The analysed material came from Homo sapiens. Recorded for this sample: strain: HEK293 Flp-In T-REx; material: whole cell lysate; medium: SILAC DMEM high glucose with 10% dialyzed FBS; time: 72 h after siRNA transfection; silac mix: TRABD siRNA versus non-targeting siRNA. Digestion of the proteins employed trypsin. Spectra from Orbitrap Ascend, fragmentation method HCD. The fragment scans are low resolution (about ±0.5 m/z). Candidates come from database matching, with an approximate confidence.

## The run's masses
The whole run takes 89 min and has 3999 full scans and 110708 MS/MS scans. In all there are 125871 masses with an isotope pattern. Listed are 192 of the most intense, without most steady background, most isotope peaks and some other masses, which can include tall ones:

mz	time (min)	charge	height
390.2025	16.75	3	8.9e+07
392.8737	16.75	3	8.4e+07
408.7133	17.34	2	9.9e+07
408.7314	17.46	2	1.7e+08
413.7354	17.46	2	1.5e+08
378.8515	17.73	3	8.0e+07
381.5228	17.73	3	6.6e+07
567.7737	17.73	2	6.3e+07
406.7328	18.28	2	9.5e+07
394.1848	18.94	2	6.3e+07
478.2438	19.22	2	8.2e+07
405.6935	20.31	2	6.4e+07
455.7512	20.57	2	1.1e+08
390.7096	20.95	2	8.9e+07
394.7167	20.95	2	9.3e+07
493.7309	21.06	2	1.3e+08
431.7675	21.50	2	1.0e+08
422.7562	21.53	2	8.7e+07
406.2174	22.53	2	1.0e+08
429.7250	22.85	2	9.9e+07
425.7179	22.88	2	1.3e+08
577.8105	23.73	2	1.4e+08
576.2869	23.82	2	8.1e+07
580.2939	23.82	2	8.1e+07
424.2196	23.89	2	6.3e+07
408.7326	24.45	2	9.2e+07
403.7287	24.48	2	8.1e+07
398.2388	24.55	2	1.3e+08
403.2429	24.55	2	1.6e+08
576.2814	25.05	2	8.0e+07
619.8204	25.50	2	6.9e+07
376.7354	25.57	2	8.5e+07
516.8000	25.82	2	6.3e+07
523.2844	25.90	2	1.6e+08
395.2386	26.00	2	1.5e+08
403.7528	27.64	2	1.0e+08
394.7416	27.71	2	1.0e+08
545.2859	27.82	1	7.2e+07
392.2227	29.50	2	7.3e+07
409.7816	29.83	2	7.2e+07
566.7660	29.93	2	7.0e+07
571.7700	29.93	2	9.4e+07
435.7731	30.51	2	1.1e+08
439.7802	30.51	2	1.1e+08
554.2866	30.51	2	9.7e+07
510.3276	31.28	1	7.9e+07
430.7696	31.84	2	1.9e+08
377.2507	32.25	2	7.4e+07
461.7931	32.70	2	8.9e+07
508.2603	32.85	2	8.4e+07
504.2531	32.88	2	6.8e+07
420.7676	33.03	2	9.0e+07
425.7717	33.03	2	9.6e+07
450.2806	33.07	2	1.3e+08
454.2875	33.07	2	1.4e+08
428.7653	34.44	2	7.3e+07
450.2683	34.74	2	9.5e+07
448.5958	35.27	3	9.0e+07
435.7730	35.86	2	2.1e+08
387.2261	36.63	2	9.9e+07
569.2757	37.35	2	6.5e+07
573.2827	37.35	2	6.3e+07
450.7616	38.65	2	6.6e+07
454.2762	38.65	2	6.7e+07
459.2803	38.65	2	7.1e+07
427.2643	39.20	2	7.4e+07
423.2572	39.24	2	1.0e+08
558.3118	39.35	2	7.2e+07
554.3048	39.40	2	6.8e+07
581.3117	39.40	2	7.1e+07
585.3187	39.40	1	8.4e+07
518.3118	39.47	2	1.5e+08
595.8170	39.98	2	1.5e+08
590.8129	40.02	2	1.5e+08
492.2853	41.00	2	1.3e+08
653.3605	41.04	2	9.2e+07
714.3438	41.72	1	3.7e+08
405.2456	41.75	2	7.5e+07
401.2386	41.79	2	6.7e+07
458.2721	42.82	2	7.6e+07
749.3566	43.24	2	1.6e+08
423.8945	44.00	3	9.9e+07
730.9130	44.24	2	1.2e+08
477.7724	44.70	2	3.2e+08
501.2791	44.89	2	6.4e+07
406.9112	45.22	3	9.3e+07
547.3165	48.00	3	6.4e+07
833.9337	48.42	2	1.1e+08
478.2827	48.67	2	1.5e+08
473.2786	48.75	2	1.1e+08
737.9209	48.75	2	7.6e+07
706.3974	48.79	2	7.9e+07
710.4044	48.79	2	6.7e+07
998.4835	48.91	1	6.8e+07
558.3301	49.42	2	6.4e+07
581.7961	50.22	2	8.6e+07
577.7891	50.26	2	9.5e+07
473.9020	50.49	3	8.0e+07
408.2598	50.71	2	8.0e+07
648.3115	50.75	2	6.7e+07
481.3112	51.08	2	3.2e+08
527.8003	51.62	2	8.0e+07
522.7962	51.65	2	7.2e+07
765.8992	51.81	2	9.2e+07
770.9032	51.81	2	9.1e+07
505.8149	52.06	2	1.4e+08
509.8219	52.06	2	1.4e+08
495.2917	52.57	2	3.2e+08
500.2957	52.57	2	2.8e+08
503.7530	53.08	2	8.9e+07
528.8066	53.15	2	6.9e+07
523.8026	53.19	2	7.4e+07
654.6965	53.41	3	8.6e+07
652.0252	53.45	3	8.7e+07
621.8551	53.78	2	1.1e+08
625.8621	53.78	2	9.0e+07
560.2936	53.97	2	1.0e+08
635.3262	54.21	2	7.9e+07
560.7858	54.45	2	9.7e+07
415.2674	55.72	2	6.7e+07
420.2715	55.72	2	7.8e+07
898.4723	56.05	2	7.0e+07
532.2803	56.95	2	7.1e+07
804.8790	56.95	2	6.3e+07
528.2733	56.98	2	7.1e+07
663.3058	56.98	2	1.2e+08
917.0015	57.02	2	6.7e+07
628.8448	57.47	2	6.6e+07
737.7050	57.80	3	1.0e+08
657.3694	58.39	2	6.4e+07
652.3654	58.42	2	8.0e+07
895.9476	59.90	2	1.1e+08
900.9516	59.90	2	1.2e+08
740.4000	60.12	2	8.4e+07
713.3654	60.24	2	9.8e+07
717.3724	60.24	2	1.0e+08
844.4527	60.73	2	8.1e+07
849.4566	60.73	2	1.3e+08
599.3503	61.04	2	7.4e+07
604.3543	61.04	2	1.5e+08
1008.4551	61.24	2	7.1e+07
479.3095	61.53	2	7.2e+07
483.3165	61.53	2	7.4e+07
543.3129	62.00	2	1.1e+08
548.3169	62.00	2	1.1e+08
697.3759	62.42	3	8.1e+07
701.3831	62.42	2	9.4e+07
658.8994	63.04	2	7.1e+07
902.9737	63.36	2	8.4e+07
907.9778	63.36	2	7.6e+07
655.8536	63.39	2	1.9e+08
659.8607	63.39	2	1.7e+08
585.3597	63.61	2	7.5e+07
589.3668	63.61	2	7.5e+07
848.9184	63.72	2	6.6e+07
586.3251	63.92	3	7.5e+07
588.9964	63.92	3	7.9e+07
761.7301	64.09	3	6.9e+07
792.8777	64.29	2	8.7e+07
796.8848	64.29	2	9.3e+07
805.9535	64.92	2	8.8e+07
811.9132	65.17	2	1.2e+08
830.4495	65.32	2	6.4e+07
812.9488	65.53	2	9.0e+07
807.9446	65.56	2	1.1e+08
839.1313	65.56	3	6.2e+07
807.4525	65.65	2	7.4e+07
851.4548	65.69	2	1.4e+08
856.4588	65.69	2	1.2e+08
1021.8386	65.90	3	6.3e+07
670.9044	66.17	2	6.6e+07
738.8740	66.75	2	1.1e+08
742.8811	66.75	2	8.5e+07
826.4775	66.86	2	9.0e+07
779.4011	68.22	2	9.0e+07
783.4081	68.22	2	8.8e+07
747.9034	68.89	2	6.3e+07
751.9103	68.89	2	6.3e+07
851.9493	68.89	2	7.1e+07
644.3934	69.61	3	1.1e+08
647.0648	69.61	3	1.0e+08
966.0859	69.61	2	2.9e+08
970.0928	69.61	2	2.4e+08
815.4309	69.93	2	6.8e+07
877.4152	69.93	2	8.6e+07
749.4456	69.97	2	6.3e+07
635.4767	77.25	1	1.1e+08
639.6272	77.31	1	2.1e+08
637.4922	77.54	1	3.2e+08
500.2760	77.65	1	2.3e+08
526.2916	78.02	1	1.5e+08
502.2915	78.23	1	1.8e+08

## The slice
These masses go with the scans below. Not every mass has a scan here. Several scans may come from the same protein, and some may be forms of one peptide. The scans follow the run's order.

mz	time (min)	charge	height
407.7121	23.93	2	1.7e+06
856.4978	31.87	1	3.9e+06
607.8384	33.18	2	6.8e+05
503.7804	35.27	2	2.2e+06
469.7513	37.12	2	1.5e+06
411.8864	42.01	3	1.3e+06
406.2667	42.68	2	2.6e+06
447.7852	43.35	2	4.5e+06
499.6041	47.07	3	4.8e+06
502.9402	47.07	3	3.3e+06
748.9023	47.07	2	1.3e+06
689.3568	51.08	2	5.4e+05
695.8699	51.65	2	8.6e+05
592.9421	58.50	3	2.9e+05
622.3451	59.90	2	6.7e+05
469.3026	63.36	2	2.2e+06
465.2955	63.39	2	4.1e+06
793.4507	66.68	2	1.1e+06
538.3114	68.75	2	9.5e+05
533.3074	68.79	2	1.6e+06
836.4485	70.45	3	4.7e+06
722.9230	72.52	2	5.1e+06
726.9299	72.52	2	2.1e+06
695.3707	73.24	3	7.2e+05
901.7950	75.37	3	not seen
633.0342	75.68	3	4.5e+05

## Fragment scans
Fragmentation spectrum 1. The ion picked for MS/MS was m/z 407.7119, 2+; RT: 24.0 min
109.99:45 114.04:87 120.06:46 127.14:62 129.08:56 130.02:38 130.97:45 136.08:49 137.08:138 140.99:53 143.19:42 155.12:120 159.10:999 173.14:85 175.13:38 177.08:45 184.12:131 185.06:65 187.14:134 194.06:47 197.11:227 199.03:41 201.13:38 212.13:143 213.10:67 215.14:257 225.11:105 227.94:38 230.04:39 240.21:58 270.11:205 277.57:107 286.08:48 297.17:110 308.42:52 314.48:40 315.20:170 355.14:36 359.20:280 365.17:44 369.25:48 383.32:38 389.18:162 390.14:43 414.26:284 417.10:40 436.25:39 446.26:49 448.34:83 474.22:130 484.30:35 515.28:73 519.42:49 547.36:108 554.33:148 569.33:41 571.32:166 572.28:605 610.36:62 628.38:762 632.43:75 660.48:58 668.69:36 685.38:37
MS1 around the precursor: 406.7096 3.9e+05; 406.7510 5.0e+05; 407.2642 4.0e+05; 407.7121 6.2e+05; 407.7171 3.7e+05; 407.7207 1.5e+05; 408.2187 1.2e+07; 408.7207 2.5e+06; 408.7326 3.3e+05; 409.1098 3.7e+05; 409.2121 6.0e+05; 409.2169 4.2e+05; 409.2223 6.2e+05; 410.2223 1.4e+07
Ion assignments: y1 = 155.12 | y2 = 212.13 | y3 = 359.20 | y4 = 474.22 | y5 = 571.32 | y6 = 628.38 | b2 = 187.14 | y1-H2O = 137.08 | y6-H2O = 610.36 | a2 = 159.10 | immonium F = 120.06
Match: SVGPDFGK[Label:13C(6)15N(2)]
Match confidence: almost certain

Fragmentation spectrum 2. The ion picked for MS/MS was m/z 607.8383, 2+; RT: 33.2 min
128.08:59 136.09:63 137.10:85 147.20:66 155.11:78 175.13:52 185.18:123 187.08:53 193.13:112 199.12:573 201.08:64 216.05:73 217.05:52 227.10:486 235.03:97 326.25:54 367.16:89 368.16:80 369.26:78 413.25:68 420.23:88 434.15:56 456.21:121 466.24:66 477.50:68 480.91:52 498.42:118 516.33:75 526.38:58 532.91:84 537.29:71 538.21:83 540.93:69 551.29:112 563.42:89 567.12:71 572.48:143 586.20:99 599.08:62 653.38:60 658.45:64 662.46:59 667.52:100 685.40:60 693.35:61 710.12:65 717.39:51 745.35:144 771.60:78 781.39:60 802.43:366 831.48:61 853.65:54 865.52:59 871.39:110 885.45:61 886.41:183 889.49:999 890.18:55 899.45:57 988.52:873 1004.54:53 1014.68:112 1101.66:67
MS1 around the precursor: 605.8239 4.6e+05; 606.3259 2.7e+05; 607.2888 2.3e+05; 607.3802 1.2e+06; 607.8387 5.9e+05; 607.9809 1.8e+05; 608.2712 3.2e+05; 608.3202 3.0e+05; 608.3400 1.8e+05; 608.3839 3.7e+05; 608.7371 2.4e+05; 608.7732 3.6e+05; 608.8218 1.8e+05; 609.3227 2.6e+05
Ion assignments: y1 = 155.11 | y3 = 369.26 | y4 = 456.21 | y6 = 658.45 | y7 = 745.35 | y8 = 802.43 | y9 = 889.49 | y10 = 988.52 | y11 = 1101.66 | y11++ = 551.29 | b2 = 227.10 | b3 = 326.25 | b4 = 413.25 | y1-H2O = 137.10 | y9-H2O = 871.39 | a2 = 199.12
Match: LLVSGSSDSTLK[Label:13C(6)15N(2)]
Match confidence: almost certain

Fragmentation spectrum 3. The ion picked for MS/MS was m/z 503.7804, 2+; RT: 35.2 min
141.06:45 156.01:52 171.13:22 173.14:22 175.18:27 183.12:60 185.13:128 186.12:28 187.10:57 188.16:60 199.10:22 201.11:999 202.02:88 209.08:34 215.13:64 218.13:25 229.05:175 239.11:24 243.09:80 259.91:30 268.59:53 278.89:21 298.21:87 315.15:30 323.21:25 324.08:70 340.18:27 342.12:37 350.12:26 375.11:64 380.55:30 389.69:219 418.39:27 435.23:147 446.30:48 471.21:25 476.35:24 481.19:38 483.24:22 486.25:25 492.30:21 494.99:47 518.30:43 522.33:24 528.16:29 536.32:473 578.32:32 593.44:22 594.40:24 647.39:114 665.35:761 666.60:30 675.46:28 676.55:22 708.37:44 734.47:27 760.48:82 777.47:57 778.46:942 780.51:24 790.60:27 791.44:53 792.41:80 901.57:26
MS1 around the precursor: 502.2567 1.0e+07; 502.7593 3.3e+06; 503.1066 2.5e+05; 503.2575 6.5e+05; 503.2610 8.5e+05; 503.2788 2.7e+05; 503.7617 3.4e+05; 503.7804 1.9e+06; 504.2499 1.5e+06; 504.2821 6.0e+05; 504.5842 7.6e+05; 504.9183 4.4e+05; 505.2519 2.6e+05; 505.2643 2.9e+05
Ion assignments: y1 = 185.13 | y2 = 298.21 | y3 = 435.23 | y4 = 536.32 | y5 = 665.35 | y6 = 778.46 | y6++ = 389.69 | b2 = 229.05 | b3 = 342.12 | b4 = 471.21 | y4-H2O = 518.30 | y5-H2O = 647.39 | y6-H2O = 760.48 | a2 = 201.11
Match: DILETHLR[Label:13C(6)15N(4)]
Match confidence: almost certain

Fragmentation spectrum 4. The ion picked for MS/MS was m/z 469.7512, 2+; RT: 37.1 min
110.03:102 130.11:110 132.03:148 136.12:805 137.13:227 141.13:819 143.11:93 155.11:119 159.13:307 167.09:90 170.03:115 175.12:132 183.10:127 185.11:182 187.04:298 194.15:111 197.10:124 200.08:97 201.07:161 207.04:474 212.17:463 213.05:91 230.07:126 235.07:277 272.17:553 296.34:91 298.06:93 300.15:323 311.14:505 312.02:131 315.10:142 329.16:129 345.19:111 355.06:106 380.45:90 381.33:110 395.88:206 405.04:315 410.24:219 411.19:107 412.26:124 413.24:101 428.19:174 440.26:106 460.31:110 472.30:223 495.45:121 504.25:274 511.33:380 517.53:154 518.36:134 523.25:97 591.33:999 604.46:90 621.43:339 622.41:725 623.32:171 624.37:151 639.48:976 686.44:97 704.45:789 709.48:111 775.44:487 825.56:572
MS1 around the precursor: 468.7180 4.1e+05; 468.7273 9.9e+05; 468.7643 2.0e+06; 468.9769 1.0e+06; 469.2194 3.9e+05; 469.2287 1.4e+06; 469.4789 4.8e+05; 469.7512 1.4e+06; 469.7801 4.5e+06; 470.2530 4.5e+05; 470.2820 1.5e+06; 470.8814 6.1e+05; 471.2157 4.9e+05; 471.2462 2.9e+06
Ion assignments: y1 = 185.11 | y4 = 504.25 | y5 = 591.33 | y5++ = 296.34 | y6 = 704.45 | y7 = 775.44 | b2 = 235.07 | y1-H2O = 167.09 | a2 = 207.04
Match: YALSVGYR[Label:13C(6)15N(4)]
Match confidence: almost certain

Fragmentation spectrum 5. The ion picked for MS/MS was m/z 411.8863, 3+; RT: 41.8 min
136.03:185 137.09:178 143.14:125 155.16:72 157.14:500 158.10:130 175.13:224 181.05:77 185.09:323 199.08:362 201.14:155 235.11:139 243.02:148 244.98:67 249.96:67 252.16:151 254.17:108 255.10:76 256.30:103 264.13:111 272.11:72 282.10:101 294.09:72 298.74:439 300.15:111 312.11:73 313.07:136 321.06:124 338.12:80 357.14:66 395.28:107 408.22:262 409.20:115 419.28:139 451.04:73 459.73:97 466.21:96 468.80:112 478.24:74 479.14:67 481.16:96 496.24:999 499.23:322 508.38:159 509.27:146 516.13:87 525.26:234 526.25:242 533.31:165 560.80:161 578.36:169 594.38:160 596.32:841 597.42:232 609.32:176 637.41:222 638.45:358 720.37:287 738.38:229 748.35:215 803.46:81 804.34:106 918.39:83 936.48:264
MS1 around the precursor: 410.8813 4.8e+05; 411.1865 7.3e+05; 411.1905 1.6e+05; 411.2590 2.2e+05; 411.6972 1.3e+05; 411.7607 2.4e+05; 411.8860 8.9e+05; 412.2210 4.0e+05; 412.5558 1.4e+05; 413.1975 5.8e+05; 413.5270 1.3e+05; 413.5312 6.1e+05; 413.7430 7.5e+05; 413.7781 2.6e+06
Ion assignments: y1 = 185.09 | y2 = 282.10 | y3++ = 199.08 | y4 = 525.26 | y5 = 638.45 | y10++ = 560.80 | b5 = 481.16 | b6 = 596.32 | b6++ = 298.74 | b8++ = 419.28 | y2-H2O = 264.13 | b2-NH3 = 155.16 | b6 isotope = 597.42
Match: NGVPLDLQDPR[Label:13C(6)15N(4)]
Match confidence: almost certain

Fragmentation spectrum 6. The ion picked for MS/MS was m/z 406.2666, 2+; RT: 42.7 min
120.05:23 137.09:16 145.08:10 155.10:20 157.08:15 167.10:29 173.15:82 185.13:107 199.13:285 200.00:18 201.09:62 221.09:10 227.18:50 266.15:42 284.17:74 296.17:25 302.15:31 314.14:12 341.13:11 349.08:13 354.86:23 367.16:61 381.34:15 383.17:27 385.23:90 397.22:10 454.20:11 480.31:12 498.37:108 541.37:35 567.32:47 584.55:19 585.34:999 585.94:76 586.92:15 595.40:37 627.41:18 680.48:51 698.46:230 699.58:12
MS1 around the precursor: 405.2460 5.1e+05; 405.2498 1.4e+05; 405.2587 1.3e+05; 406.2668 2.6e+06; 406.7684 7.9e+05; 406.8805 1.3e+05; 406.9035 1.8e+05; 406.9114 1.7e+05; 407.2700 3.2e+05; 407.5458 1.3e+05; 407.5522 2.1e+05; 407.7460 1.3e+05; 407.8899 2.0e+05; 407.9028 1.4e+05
Ion assignments: y1 = 185.13 | y2 = 284.17 | y3 = 385.23 | y4 = 498.37 | y5 = 585.34 | y6 = 698.46 | b2 = 227.18 | b6 = 627.41 | y1-H2O = 167.10 | y2-H2O = 266.15 | y3-H2O = 367.16 | y5-H2O = 567.32 | y6-H2O = 680.48 | b3-H2O = 296.17 | a2 = 199.13 | y6 isotope = 699.58
Match: LLSITVR[Label:13C(6)15N(4)]
Match confidence: almost certain

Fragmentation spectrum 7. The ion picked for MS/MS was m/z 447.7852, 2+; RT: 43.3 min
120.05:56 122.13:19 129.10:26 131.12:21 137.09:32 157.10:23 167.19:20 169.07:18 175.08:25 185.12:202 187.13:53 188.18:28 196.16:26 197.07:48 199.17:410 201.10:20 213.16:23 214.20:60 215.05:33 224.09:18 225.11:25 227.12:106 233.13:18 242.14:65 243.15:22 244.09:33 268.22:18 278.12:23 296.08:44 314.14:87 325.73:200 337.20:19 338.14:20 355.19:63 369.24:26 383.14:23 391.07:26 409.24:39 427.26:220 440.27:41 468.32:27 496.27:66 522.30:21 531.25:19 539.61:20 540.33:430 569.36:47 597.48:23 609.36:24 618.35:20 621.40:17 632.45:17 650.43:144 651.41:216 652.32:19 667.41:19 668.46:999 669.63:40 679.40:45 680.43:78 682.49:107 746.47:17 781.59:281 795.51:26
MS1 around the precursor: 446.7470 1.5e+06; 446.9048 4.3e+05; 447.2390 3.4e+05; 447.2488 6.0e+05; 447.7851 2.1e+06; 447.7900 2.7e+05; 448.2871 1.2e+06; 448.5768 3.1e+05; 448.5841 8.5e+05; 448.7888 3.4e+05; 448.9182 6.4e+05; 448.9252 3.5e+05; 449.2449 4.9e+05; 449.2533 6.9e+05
Ion assignments: y1 = 185.12 | y2 = 314.14 | y3 = 427.26 | y4 = 540.33 | y5 = 668.46 | y6 = 781.59 | b2 = 227.12 | b3 = 355.19 | b4 = 468.32 | y2-H2O = 296.08 | y3-H2O = 409.24 | y4-H2O = 522.30 | y5-H2O = 650.43 | y5-NH3 = 651.41 | y5-H2O++ = 325.73 | b3-NH3 = 338.14 | a2 = 199.17 | a4 = 440.27 | a6 = 682.49 | y5-NH3 isotope = 652.32 | y5 isotope = 669.63
Match: LLQIIER[Label:13C(6)15N(4)]
Match confidence: almost certain

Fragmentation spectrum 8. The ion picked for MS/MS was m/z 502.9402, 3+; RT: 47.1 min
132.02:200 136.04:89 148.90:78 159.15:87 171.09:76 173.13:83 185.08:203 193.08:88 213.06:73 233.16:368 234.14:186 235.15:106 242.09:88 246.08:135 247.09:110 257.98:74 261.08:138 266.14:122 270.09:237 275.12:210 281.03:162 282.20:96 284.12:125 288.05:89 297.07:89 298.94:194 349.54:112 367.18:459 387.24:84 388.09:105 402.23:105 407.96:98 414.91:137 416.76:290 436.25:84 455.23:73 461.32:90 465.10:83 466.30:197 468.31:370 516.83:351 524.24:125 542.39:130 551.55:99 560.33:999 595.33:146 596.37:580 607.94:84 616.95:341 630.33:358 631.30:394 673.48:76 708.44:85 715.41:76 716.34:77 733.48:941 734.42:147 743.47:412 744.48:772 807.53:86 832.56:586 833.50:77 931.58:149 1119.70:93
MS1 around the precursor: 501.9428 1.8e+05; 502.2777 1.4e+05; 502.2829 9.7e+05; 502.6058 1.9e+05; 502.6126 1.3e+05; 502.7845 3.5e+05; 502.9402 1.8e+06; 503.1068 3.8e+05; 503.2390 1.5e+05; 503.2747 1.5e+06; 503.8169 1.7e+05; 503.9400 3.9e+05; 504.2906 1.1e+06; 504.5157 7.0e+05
Ion assignments: y1 = 185.08 | y4 = 468.31 | y5 = 596.37 | y5++ = 298.94 | y6 = 733.48 | y6++ = 367.18 | y7 = 832.56 | y7++ = 416.76 | y8 = 931.58 | y8++ = 466.30 | y9++ = 516.83 | y10 = 1119.70 | y10++ = 560.33 | y11++ = 616.95 | y12+++ = 465.10 | b2 = 275.12 | b3 = 388.09 | y6-H2O = 715.41 | y6-NH3 = 716.34 | y11-H2O++ = 607.94 | b2-NH3 = 257.98 | y6 isotope = 734.42 | y7 isotope = 833.50
Match: NC[Carbamidomethyl]ISTVVHQGLIR[Label:13C(6)15N(4)]
Match confidence: almost certain

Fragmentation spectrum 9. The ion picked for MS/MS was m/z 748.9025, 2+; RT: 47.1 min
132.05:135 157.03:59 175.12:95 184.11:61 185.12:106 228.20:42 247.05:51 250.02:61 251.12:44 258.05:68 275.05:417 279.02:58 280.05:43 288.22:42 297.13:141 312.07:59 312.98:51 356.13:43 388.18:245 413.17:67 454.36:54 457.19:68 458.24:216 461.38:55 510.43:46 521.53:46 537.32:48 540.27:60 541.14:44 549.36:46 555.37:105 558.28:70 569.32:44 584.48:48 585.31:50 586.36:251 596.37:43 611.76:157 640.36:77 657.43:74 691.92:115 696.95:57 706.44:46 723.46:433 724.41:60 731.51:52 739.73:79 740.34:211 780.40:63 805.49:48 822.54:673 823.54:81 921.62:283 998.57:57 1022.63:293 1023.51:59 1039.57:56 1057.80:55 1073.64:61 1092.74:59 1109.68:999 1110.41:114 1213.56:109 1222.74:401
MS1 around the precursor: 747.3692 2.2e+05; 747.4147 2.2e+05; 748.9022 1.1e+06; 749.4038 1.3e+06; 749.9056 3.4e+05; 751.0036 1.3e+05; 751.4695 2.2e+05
Compared with scan 8, the neutral mass is about 10.01 Da lighter. The peaks in common include that scan's b2 and b3. Moved by the same mass: that scan's y1 to 175.12, y5 to 586.36, y6 to 723.46, y7 to 822.54, y8 to 921.62.
Ion assignments: y1 = 175.12 | y2 = 288.22 | y5 = 586.36 | y6 = 723.46 | y7 = 822.54 | y8 = 921.62 | y8++ = 461.38 | y9 = 1022.63 | y10 = 1109.68 | y10++ = 555.37 | y11 = 1222.74 | y11++ = 611.76 | y12++ = 691.92 | b2 = 275.05 | b3 = 388.18 | b9 = 1039.57 | y1-H2O = 157.03 | y5-NH3 = 569.32 | y6-NH3 = 706.44 | y7-NH3 = 805.49 | b2-NH3 = 258.05 | b4-H2O = 457.19 | b5-H2O = 558.28 | b6-H2O = 657.43 | a2 = 247.05 | y4 or b4-NH3 = 458.24 | y6 isotope = 724.41 | y7 isotope = 823.54 | y9 isotope = 1023.51
Match: NC[Carbamidomethyl]ISTVVHQGLIR
Match confidence: almost certain

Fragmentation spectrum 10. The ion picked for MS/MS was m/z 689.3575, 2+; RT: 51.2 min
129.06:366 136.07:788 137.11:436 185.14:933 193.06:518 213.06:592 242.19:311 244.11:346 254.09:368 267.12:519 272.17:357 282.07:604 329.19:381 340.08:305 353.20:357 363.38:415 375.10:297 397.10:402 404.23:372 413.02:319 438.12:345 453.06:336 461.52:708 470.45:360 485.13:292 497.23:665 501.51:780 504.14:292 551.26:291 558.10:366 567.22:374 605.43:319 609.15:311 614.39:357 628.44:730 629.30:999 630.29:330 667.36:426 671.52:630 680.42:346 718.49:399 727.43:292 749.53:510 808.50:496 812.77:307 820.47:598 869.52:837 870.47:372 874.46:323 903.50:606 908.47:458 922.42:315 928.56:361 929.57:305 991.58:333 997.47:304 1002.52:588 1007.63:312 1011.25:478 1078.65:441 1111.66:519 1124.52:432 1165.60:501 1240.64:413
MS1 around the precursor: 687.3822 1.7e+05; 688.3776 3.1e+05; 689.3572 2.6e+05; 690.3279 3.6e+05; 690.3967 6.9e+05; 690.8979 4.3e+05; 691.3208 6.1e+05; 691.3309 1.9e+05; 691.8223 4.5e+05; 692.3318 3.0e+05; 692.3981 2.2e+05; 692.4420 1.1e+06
Ion assignments: y2 = 254.09 | y7 = 749.53 | y7++ = 375.10 | y8 = 820.47 | y10 = 1111.66 | y11 = 1240.64 | b2 = 267.12 | b4 = 558.10 | b5 = 629.30 | b10 = 1124.52 | b8-H2O = 922.42 | prec-H2O++ = 680.42 | b5 isotope = 630.29
Match: HEC[Carbamidomethyl]MAPLTALVK[Label:13C(6)15N(2)]
Match confidence: almost certain

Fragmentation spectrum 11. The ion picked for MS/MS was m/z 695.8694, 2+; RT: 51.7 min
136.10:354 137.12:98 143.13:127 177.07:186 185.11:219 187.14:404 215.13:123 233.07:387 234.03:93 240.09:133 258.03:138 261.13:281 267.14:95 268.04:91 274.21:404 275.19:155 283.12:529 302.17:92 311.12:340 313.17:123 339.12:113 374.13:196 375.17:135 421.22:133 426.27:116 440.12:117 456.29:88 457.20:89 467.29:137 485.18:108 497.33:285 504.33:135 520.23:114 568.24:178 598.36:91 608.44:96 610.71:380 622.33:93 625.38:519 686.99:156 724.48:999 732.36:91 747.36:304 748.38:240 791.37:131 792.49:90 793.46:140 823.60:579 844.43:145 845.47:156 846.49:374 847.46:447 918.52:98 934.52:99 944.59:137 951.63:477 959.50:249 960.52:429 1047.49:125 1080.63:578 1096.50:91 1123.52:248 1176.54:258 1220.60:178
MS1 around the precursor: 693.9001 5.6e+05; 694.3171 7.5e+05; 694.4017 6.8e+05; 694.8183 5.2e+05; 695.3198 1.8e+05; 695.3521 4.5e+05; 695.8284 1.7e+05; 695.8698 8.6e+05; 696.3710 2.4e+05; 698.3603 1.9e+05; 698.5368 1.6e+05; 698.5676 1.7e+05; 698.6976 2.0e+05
Ion assignments: y1 = 185.11 | y2 = 313.17 | y3 = 426.27 | y4 = 497.33 | y5 = 625.38 | y6 = 724.48 | y7 = 823.60 | y8 = 951.63 | y9 = 1080.63 | y10++ = 622.33 | b2 = 311.12 | b3 = 440.12 | b4 = 568.24 | y8-NH3 = 934.52 | a2 = 283.12 | prec-H2O++ = 686.99 | immonium Y = 136.10
Match: FYEQVVQAIQR[Label:13C(6)15N(4)]
Match confidence: almost certain

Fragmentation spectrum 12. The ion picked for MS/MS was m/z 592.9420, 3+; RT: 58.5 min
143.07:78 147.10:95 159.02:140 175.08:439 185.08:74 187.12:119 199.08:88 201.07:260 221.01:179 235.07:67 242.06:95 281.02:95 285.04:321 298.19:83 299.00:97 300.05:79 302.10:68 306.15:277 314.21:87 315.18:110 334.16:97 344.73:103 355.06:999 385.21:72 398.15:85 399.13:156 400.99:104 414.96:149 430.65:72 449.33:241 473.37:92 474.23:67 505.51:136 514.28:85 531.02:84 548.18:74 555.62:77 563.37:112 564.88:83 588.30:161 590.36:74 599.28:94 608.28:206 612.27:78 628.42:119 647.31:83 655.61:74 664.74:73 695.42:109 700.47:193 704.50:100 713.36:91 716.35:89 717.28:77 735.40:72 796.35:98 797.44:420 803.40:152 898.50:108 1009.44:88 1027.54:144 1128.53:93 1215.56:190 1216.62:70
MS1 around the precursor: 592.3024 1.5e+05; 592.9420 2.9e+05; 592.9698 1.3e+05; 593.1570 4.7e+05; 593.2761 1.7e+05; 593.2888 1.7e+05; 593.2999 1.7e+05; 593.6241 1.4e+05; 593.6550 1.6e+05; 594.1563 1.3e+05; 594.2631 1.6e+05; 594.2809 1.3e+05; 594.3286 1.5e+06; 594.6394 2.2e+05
Ion assignments: y2 = 315.18 | y4 = 563.37 | y5 = 700.47 | y6 = 797.44 | y7 = 898.50 | y8 = 1027.54 | y8++ = 514.28 | y9 = 1128.53 | y9++ = 564.88 | y10 = 1215.56 | y11++ = 664.74 | b2 = 334.16 | b3 = 449.33 | y2-NH3 = 298.19 | y12-H2O++ = 713.36 | a2 = 306.15 | immonium W = 159.02 | y10 isotope = 1216.62
Match: FWDLSTETPHFTC[Carbamidomethyl]K[Label:13C(6)15N(2)]
Match confidence: almost certain

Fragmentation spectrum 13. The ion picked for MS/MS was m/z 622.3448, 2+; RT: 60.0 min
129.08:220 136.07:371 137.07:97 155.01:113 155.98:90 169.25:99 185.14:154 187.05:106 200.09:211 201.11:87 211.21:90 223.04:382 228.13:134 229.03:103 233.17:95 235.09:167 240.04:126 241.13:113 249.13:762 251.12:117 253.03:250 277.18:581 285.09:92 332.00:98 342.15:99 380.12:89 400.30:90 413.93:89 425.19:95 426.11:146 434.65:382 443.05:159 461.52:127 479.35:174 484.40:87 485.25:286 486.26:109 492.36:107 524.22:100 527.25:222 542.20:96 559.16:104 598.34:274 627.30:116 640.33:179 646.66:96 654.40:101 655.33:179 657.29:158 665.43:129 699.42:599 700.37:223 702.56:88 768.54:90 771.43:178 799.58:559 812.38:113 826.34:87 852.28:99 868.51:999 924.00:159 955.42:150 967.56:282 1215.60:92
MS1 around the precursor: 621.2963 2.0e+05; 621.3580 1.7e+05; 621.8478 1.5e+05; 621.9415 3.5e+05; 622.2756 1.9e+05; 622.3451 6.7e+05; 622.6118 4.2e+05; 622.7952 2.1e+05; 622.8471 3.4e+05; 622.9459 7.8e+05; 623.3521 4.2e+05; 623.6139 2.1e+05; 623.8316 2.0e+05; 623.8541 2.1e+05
Ion assignments: y1 = 155.01 | y5 = 527.25 | y6 = 640.33 | y7 = 771.43 | y8 = 868.51 | y8++ = 434.65 | y9 = 967.56 | y9++ = 484.40 | b2 = 277.18 | b6-H2O = 699.42 | a2 = 249.13 | b6-H2O isotope = 700.37
Match: YIVPMLTVDGK[Label:13C(6)15N(2)]
Match confidence: almost certain

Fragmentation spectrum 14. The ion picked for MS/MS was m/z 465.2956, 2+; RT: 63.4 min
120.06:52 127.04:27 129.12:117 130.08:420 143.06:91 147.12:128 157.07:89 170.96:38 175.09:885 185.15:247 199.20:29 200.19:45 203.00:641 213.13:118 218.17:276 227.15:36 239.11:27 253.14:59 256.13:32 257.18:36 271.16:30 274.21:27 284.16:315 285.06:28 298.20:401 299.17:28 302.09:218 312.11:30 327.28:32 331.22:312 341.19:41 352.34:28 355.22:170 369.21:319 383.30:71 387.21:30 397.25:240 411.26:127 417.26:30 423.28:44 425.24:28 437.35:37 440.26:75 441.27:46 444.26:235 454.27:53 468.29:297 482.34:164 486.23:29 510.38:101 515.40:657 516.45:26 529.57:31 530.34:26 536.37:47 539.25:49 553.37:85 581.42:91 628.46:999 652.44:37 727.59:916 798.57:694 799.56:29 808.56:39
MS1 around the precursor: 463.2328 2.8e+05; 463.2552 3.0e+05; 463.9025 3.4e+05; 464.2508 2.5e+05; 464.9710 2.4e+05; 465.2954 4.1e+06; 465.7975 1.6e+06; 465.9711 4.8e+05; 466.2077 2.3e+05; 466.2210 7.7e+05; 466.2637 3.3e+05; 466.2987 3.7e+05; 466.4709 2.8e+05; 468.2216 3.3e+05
Ion assignments: y1 = 147.12 | y2 = 218.17 | y3 = 331.22 | y4 = 444.26 | y5 = 515.40 | y6 = 628.46 | y7 = 727.59 | y8 = 798.57 | b2 = 203.00 | b3 = 302.09 | b5 = 486.23 | y1-H2O = 129.12 | y1-NH3 = 130.08 | y2-H2O = 200.19 | b2-H2O = 185.15 | b3-H2O = 284.16 | b4-H2O = 397.25 | b5-H2O = 468.29 | b6-H2O = 581.42 | a2 = 175.09 | a3 = 274.21 | a4 = 387.21 | y5 isotope = 516.45 | y8 isotope = 799.56
Match: MAVLALLAK
Match confidence: almost certain

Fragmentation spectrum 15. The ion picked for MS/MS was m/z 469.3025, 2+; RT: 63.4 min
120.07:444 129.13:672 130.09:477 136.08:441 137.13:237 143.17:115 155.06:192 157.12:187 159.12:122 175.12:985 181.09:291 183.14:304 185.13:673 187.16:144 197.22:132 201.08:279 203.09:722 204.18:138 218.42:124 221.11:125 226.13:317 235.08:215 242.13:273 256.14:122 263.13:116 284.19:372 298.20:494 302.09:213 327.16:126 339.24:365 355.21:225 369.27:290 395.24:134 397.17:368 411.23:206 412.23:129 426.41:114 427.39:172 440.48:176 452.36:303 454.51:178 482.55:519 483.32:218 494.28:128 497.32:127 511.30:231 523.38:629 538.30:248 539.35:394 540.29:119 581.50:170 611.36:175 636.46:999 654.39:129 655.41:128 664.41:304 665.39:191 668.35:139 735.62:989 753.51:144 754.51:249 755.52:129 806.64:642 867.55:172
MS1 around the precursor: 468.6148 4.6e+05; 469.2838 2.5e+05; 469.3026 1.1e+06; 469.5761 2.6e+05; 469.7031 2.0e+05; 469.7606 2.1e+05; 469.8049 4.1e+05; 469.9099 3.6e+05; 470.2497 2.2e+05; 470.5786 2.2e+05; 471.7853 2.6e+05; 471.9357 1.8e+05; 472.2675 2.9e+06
Compared with scan 14, the neutral mass is about 8.01 Da heavier. The peaks in common include that scan's b2 and b3. Moved by the same mass: scan 14's y1 to 155.06, y2 to 226.13, y3 to 339.24, y4 to 452.36, y5 to 523.38.
Ion assignments: y1 = 155.06 | y2 = 226.13 | y3 = 339.24 | y4 = 452.36 | y5 = 523.38 | y6 = 636.46 | y7 = 735.62 | y8 = 806.64 | b2 = 203.09 | b3 = 302.09 | b2-H2O = 185.13 | b3-H2O = 284.19 | a2 = 175.12
Match: MAVLALLAK[Label:13C(6)15N(2)]
Match confidence: almost certain

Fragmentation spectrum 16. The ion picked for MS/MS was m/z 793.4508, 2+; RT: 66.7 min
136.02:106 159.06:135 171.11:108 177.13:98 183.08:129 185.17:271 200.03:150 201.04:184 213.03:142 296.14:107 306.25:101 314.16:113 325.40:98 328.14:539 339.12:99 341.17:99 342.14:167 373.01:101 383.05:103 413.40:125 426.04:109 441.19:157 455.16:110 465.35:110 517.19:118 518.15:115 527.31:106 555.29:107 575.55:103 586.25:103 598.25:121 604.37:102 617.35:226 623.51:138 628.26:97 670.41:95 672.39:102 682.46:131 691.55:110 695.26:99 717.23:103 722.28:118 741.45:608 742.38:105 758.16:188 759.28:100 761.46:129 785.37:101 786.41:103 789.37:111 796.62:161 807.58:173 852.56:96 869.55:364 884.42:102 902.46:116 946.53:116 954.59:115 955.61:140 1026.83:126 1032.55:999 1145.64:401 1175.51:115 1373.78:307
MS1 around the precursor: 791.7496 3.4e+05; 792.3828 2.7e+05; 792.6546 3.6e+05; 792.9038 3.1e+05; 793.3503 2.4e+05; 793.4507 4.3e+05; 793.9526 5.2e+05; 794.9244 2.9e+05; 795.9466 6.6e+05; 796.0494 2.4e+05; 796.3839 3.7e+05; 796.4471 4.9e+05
Ion assignments: y6 = 741.45 | y7 = 869.55 | y8 = 1032.55 | y9 = 1145.64 | y11 = 1373.78 | b2 = 213.03 | b3 = 328.14 | b4 = 441.19 | y2-H2O = 314.16 | y1 or a2 = 185.17 | immonium Y = 136.02 | y6 isotope = 742.38
Match: VLDIIYQPQAIFR[Label:13C(6)15N(4)]
Match confidence: almost certain

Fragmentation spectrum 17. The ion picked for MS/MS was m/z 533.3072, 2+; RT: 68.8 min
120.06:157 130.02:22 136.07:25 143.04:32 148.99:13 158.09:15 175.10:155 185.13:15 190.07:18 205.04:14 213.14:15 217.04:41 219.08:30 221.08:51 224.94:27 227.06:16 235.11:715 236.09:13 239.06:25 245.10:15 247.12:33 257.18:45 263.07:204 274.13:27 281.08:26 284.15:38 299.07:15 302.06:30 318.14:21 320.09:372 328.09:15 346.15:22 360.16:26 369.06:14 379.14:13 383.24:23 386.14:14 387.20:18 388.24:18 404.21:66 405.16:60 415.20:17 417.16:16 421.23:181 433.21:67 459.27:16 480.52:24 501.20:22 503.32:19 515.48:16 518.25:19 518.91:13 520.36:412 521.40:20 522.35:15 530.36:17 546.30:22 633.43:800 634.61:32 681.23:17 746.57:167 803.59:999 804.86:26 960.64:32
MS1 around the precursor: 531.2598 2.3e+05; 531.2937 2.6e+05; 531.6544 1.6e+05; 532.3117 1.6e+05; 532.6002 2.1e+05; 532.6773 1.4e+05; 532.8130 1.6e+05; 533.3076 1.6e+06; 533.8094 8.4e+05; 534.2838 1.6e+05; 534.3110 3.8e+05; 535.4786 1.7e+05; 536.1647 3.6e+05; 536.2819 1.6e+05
Ion assignments: y1 = 175.10 | y2 = 274.13 | y3 = 421.23 | y4 = 520.36 | y5 = 633.43 | y6 = 746.57 | y7 = 803.59 | b2 = 263.07 | b3 = 320.09 | b4 = 433.21 | b5 = 546.30 | y2-NH3 = 257.18 | y3-NH3 = 404.21 | b3-H2O = 302.06 | a2 = 235.11 | immonium F = 120.06 | y4 isotope = 521.40 | y5 isotope = 634.61
Match: DFGLLVFVR
Match confidence: almost certain

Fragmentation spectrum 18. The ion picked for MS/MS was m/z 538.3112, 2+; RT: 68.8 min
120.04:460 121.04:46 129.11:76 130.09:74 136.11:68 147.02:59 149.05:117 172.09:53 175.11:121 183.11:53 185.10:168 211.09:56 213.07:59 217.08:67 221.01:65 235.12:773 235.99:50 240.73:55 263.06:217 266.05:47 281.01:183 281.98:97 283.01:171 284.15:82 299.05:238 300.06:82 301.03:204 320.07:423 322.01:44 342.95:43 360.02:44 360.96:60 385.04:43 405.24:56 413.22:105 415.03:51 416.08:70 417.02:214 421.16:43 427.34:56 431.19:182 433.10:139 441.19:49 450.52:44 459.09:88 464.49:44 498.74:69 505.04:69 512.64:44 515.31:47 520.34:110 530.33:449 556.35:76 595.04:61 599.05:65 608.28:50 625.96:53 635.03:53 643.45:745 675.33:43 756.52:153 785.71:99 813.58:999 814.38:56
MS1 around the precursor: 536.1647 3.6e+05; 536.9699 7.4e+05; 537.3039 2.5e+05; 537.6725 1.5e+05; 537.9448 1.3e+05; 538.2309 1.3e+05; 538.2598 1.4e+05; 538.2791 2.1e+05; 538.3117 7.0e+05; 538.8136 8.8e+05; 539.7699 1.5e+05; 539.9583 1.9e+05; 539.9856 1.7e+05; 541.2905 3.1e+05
Compared with scan 17, the neutral mass is about 10.01 Da heavier. Recurring here: scan 17's b2, b3 and b4. Moved by the same mass: scan 17's y1 to 185.10, y2 to 284.15, y3 to 431.19, y4 to 530.33, y5 to 643.45.
Ion assignments: y1 = 185.10 | y2 = 284.15 | y3 = 431.19 | y4 = 530.33 | y5 = 643.45 | y6 = 756.52 | y7 = 813.58 | b2 = 263.06 | b3 = 320.07 | b4 = 433.10 | y3-H2O = 413.22 | a2 = 235.12 | immonium F = 120.04
Match: DFGLLVFVR[Label:13C(6)15N(4)]
Match confidence: almost certain

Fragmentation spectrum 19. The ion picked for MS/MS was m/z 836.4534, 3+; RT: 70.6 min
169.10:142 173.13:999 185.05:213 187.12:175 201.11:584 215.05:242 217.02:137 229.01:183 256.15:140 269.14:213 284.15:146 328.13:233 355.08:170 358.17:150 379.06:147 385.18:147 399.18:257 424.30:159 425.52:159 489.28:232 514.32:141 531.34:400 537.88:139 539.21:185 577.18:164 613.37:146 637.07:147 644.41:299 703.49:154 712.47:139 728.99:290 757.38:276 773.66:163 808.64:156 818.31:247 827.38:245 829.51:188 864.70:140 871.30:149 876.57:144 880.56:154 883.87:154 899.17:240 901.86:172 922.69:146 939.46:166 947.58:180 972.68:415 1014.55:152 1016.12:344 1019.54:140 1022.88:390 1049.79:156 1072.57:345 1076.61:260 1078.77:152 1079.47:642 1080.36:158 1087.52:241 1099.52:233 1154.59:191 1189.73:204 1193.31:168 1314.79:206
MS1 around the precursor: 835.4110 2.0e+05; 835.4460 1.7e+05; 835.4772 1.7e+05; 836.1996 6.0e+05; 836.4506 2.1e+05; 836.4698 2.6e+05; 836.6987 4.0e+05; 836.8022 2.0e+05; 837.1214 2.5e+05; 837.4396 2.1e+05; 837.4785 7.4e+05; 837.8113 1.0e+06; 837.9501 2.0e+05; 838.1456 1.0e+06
Ion assignments: y2 = 284.15 | y9 = 947.58 | b3 = 424.30 | b7 = 880.56 | b8++ = 489.28 | b10 = 1189.73 | b14++ = 829.51 | b9 or y10 = 1076.61
Match: AWR[Label:13C(6)15N(4)]DPDEPVLLEEPVVLALAEK[Label:13C(6)15N(2)]
Match confidence: about even

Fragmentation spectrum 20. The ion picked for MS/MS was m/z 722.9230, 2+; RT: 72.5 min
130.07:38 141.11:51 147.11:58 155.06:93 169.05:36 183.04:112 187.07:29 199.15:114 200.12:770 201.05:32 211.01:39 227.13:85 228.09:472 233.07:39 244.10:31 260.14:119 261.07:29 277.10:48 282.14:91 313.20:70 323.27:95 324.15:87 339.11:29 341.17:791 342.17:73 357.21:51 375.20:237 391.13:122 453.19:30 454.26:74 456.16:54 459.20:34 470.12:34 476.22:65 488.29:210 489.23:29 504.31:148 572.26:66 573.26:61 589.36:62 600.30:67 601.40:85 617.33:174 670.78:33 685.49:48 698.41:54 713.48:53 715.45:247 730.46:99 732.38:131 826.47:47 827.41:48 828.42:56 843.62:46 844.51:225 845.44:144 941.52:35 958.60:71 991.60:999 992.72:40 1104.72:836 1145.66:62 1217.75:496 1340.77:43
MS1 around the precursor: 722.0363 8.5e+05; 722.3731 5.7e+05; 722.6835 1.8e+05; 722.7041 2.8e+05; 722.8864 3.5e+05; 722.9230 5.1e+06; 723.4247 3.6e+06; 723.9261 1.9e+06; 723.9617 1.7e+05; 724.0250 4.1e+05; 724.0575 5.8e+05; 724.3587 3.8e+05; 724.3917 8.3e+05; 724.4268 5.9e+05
Ion assignments: y1 = 147.11 | y2 = 260.14 | y3 = 375.20 | y4 = 488.29 | y6 = 715.45 | y8 = 991.60 | y9 = 1104.72 | y10 = 1217.75 | b2 = 228.09 | b3 = 341.17 | b4 = 454.26 | b6 = 730.46 | y1-NH3 = 130.07 | y3-H2O = 357.21 | y6-NH3 = 698.41 | b2-NH3 = 211.01 | b3-H2O = 323.27 | b6-NH3 = 713.48 | a2 = 200.12 | a3 = 313.20 | b5 or y5 = 601.40 | y7 or b7 = 844.51 | y4 isotope = 489.23 | y8 isotope = 992.72
Match: NLLIFENLIDLK
Match confidence: almost certain

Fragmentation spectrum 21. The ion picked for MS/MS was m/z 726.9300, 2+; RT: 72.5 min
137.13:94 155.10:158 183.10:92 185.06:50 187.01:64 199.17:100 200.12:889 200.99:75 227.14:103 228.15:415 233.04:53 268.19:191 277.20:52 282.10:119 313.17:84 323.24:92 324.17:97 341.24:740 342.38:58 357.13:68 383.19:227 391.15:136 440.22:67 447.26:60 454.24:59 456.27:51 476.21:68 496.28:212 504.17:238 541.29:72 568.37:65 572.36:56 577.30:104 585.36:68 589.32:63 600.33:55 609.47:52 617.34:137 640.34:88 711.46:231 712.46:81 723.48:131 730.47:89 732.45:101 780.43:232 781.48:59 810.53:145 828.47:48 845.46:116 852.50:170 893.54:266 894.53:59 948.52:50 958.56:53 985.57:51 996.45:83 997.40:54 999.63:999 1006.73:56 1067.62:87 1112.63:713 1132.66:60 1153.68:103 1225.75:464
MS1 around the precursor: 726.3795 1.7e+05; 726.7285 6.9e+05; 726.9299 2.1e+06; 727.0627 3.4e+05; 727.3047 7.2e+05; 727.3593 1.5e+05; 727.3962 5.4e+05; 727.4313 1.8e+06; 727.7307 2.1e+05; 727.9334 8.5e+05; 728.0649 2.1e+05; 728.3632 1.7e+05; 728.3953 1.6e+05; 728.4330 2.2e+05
Relative to scan 20, this peptide measures about 8.01 Da heavier. The peaks in common include that scan's b2, b3, b4 and b6. Shifted by that mass: that scan's y1 to 155.10, y2 to 268.19, y3 to 383.19, y4 to 496.28, y6 to 723.48.
Ion assignments: y1 = 155.10 | y2 = 268.19 | y3 = 383.19 | y4 = 496.28 | y5 = 609.47 | y6 = 723.48 | y7 = 852.50 | y8 = 999.63 | y9 = 1112.63 | y10 = 1225.75 | b2 = 228.15 | b3 = 341.24 | b4 = 454.24 | b6 = 730.47 | y1-H2O = 137.13 | b3-H2O = 323.24 | b3-NH3 = 324.17 | a2 = 200.12 | a3 = 313.17
Match: NLLIFENLIDLK[Label:13C(6)15N(2)]
Match confidence: almost certain

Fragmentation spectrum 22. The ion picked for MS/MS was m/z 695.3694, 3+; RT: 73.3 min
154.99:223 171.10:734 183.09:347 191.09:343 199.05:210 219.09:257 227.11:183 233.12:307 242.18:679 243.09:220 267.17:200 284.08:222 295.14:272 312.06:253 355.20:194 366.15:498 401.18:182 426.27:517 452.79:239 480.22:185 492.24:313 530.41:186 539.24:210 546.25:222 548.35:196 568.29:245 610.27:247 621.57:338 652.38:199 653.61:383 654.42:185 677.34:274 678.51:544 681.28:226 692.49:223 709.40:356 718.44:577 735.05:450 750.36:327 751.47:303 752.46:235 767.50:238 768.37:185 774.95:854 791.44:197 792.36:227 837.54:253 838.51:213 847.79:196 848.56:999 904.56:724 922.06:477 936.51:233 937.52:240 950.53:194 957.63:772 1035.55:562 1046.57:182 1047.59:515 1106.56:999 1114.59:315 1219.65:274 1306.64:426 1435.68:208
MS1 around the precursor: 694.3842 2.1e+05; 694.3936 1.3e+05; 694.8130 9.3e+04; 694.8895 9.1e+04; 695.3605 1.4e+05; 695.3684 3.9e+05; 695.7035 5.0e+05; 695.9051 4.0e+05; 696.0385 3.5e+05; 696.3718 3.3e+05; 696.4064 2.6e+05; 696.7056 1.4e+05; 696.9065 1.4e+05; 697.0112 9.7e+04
Ion assignments: y1 = 154.99 | y2 = 284.08 | y3 = 355.20 | y4 = 426.27 | y5 = 539.24 | y6 = 652.38 | y7 = 767.50 | y8 = 904.56 | y8++ = 452.79 | y9 = 1035.55 | y10 = 1106.56 | y11 = 1219.65 | y11++ = 610.27 | y12 = 1306.64 | y12++ = 653.61 | y13 = 1435.68 | y13++ = 718.44 | y14++ = 774.95 | y15++ = 848.56 | y16++ = 922.06 | y17++ = 957.63 | b2 = 171.10 | b3 = 242.18 | y2-NH3 = 267.17
Match: AVAFFLESIAMHDIIAAEK[Label:13C(6)15N(2)]
Match confidence: almost certain

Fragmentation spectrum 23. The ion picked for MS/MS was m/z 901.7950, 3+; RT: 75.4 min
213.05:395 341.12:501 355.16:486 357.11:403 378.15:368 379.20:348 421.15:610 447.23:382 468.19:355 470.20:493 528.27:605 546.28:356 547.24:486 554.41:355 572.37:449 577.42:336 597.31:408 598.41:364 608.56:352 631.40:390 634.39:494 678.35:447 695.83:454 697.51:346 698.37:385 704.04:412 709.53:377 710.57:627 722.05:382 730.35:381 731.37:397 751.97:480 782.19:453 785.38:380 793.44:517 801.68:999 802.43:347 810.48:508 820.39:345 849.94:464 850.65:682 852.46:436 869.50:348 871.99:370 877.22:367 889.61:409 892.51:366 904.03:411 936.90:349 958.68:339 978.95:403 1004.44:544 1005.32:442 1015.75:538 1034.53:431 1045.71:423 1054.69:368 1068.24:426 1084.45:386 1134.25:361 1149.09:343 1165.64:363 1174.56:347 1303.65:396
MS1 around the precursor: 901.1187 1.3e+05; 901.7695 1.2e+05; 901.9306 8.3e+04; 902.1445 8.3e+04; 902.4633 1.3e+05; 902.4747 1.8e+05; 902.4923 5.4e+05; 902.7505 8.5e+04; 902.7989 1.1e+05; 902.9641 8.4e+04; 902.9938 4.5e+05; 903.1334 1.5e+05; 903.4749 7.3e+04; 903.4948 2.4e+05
Ion assignments: y5 = 547.24 | y7 = 731.37 | y16++ = 850.65 | y19++ = 978.95 | y22++ = 1149.09 | b6 = 634.39 | b10 = 1004.44 | b10 isotope = 1005.32
Match: VSGYLNLAADLAHNFTDGLAIGASFR[Label:13C(6)15N(4)]
Match confidence: about even

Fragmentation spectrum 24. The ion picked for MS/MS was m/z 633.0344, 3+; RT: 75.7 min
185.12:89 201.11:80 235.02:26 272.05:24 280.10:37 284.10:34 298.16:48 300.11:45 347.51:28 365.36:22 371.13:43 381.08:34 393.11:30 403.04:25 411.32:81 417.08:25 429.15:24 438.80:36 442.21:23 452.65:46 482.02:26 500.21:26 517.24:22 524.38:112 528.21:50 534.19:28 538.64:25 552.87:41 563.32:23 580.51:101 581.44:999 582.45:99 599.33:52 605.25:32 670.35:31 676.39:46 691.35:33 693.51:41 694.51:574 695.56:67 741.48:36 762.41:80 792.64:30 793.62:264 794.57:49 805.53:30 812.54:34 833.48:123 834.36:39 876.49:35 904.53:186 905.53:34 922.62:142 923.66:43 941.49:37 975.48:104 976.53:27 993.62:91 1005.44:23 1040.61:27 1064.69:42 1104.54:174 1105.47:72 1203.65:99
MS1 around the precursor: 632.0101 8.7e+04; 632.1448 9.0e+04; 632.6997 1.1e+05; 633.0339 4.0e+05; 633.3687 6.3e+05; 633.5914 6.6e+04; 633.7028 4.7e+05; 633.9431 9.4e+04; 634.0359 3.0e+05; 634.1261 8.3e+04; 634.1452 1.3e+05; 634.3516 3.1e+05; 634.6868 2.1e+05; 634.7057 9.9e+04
Ion assignments: y1 = 185.12 | y2 = 298.16 | y3 = 411.32 | y4 = 524.38 | y5 = 581.44 | y6 = 694.51 | y7 = 793.62 | y8 = 922.62 | y9 = 993.62 | y10 = 1064.69 | b2 = 300.11 | b3 = 429.15 | b4 = 528.21 | b5 = 691.35 | b6 = 762.41 | b7 = 833.48 | b8 = 904.53 | b9 = 975.48 | b10 = 1104.54 | b10++ = 552.87 | b11 = 1203.65 | y5 isotope = 582.45 | y6 isotope = 695.56 | y7 isotope = 794.57 | b7 isotope = 834.36 | b8 isotope = 905.53 | y8 isotope = 923.66 | b9 isotope = 976.53 | b10 isotope = 1105.47
Match: YK[Label:13C(6)15N(2)]EVYAAAAEVLGLILR[Label:13C(6)15N(4)]
Match confidence: almost certain

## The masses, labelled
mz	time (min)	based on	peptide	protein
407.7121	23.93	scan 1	SVGPDFGK[Label:13C(6)15N(2)]	PRKDC
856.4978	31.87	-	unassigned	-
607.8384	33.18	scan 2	LLVSGSSDSTLK[Label:13C(6)15N(2)]	NLE1
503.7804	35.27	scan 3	DILETHLR[Label:13C(6)15N(4)]	PRKDC
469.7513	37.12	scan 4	YALSVGYR[Label:13C(6)15N(4)]	AKR1A1
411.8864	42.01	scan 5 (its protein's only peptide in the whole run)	NGVPLDLQDPR[Label:13C(6)15N(4)]	NPHS1 (rests on one peptide)
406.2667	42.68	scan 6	LLSITVR[Label:13C(6)15N(4)]	PRKDC
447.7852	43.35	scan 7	LLQIIER[Label:13C(6)15N(4)]	PRKDC
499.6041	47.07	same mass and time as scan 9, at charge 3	NC[Carbamidomethyl]ISTVVHQGLIR	PRKDC
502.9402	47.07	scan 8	NC[Carbamidomethyl]ISTVVHQGLIR[Label:13C(6)15N(4)]	PRKDC
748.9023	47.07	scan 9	NC[Carbamidomethyl]ISTVVHQGLIR	PRKDC
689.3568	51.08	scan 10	HEC[Carbamidomethyl]MAPLTALVK[Label:13C(6)15N(2)]	PRKDC
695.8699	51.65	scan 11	FYEQVVQAIQR[Label:13C(6)15N(4)]	PELO
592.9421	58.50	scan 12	FWDLSTETPHFTC[Carbamidomethyl]K[Label:13C(6)15N(2)]	NLE1
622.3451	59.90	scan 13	YIVPMLTVDGK[Label:13C(6)15N(2)]	AKR1A1
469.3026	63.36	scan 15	MAVLALLAK[Label:13C(6)15N(2)]	PRKDC
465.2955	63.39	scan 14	MAVLALLAK	PRKDC
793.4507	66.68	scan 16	VLDIIYQPQAIFR[Label:13C(6)15N(4)]	NLE1
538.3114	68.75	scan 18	DFGLLVFVR[Label:13C(6)15N(4)]	PRKDC
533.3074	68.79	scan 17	DFGLLVFVR	PRKDC
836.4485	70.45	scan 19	AWR[Label:13C(6)15N(4)]DPDEPVLLEEPVVLALAEK[Label:13C(6)15N(2)] (only a guess)	AKR1A1, if the peptide is right
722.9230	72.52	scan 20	NLLIFENLIDLK	PRKDC
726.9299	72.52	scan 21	NLLIFENLIDLK[Label:13C(6)15N(2)]	PRKDC
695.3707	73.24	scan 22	AVAFFLESIAMHDIIAAEK[Label:13C(6)15N(2)]	PRKDC
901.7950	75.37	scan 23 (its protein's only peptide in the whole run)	VSGYLNLAADLAHNFTDGLAIGASFR[Label:13C(6)15N(4)] (only a guess)	SLC39A7, if the peptide is right (rests on one peptide)
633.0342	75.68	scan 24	YK[Label:13C(6)15N(2)]EVYAAAAEVLGLILR[Label:13C(6)15N(4)]	PRKDC

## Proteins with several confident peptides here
- Scans 1, 3, 6, 7, 8, 9, 10, 14, 15, 17, 18, 20, 21, 22 and 24: 11 peptides of DNA-dependent protein kinase catalytic subunit (PRKDC, P78527). These scans cover residues 62-70, 477-489, 669-675, 1293-1311, 1413-1420, 1643-1651, 1974-1985, 2091-2102, 2312-2328, 2695-2702 and 3468-3474 of its 4128 residues.
- Scans 2, 12 and 16: 3 peptides of Notchless protein homolog 1 (NLE1, Q9NVX2). These scans cover residues 87-99, 140-153 and 428-439 of its 485 residues.
- Scans 4 and 13: 2 peptides of Aldo-keto reductase family 1 member A1 (AKR1A1, P14550). These scans cover residues 35-42 and 298-308 of its 325 residues. Scan 19 may belong here too.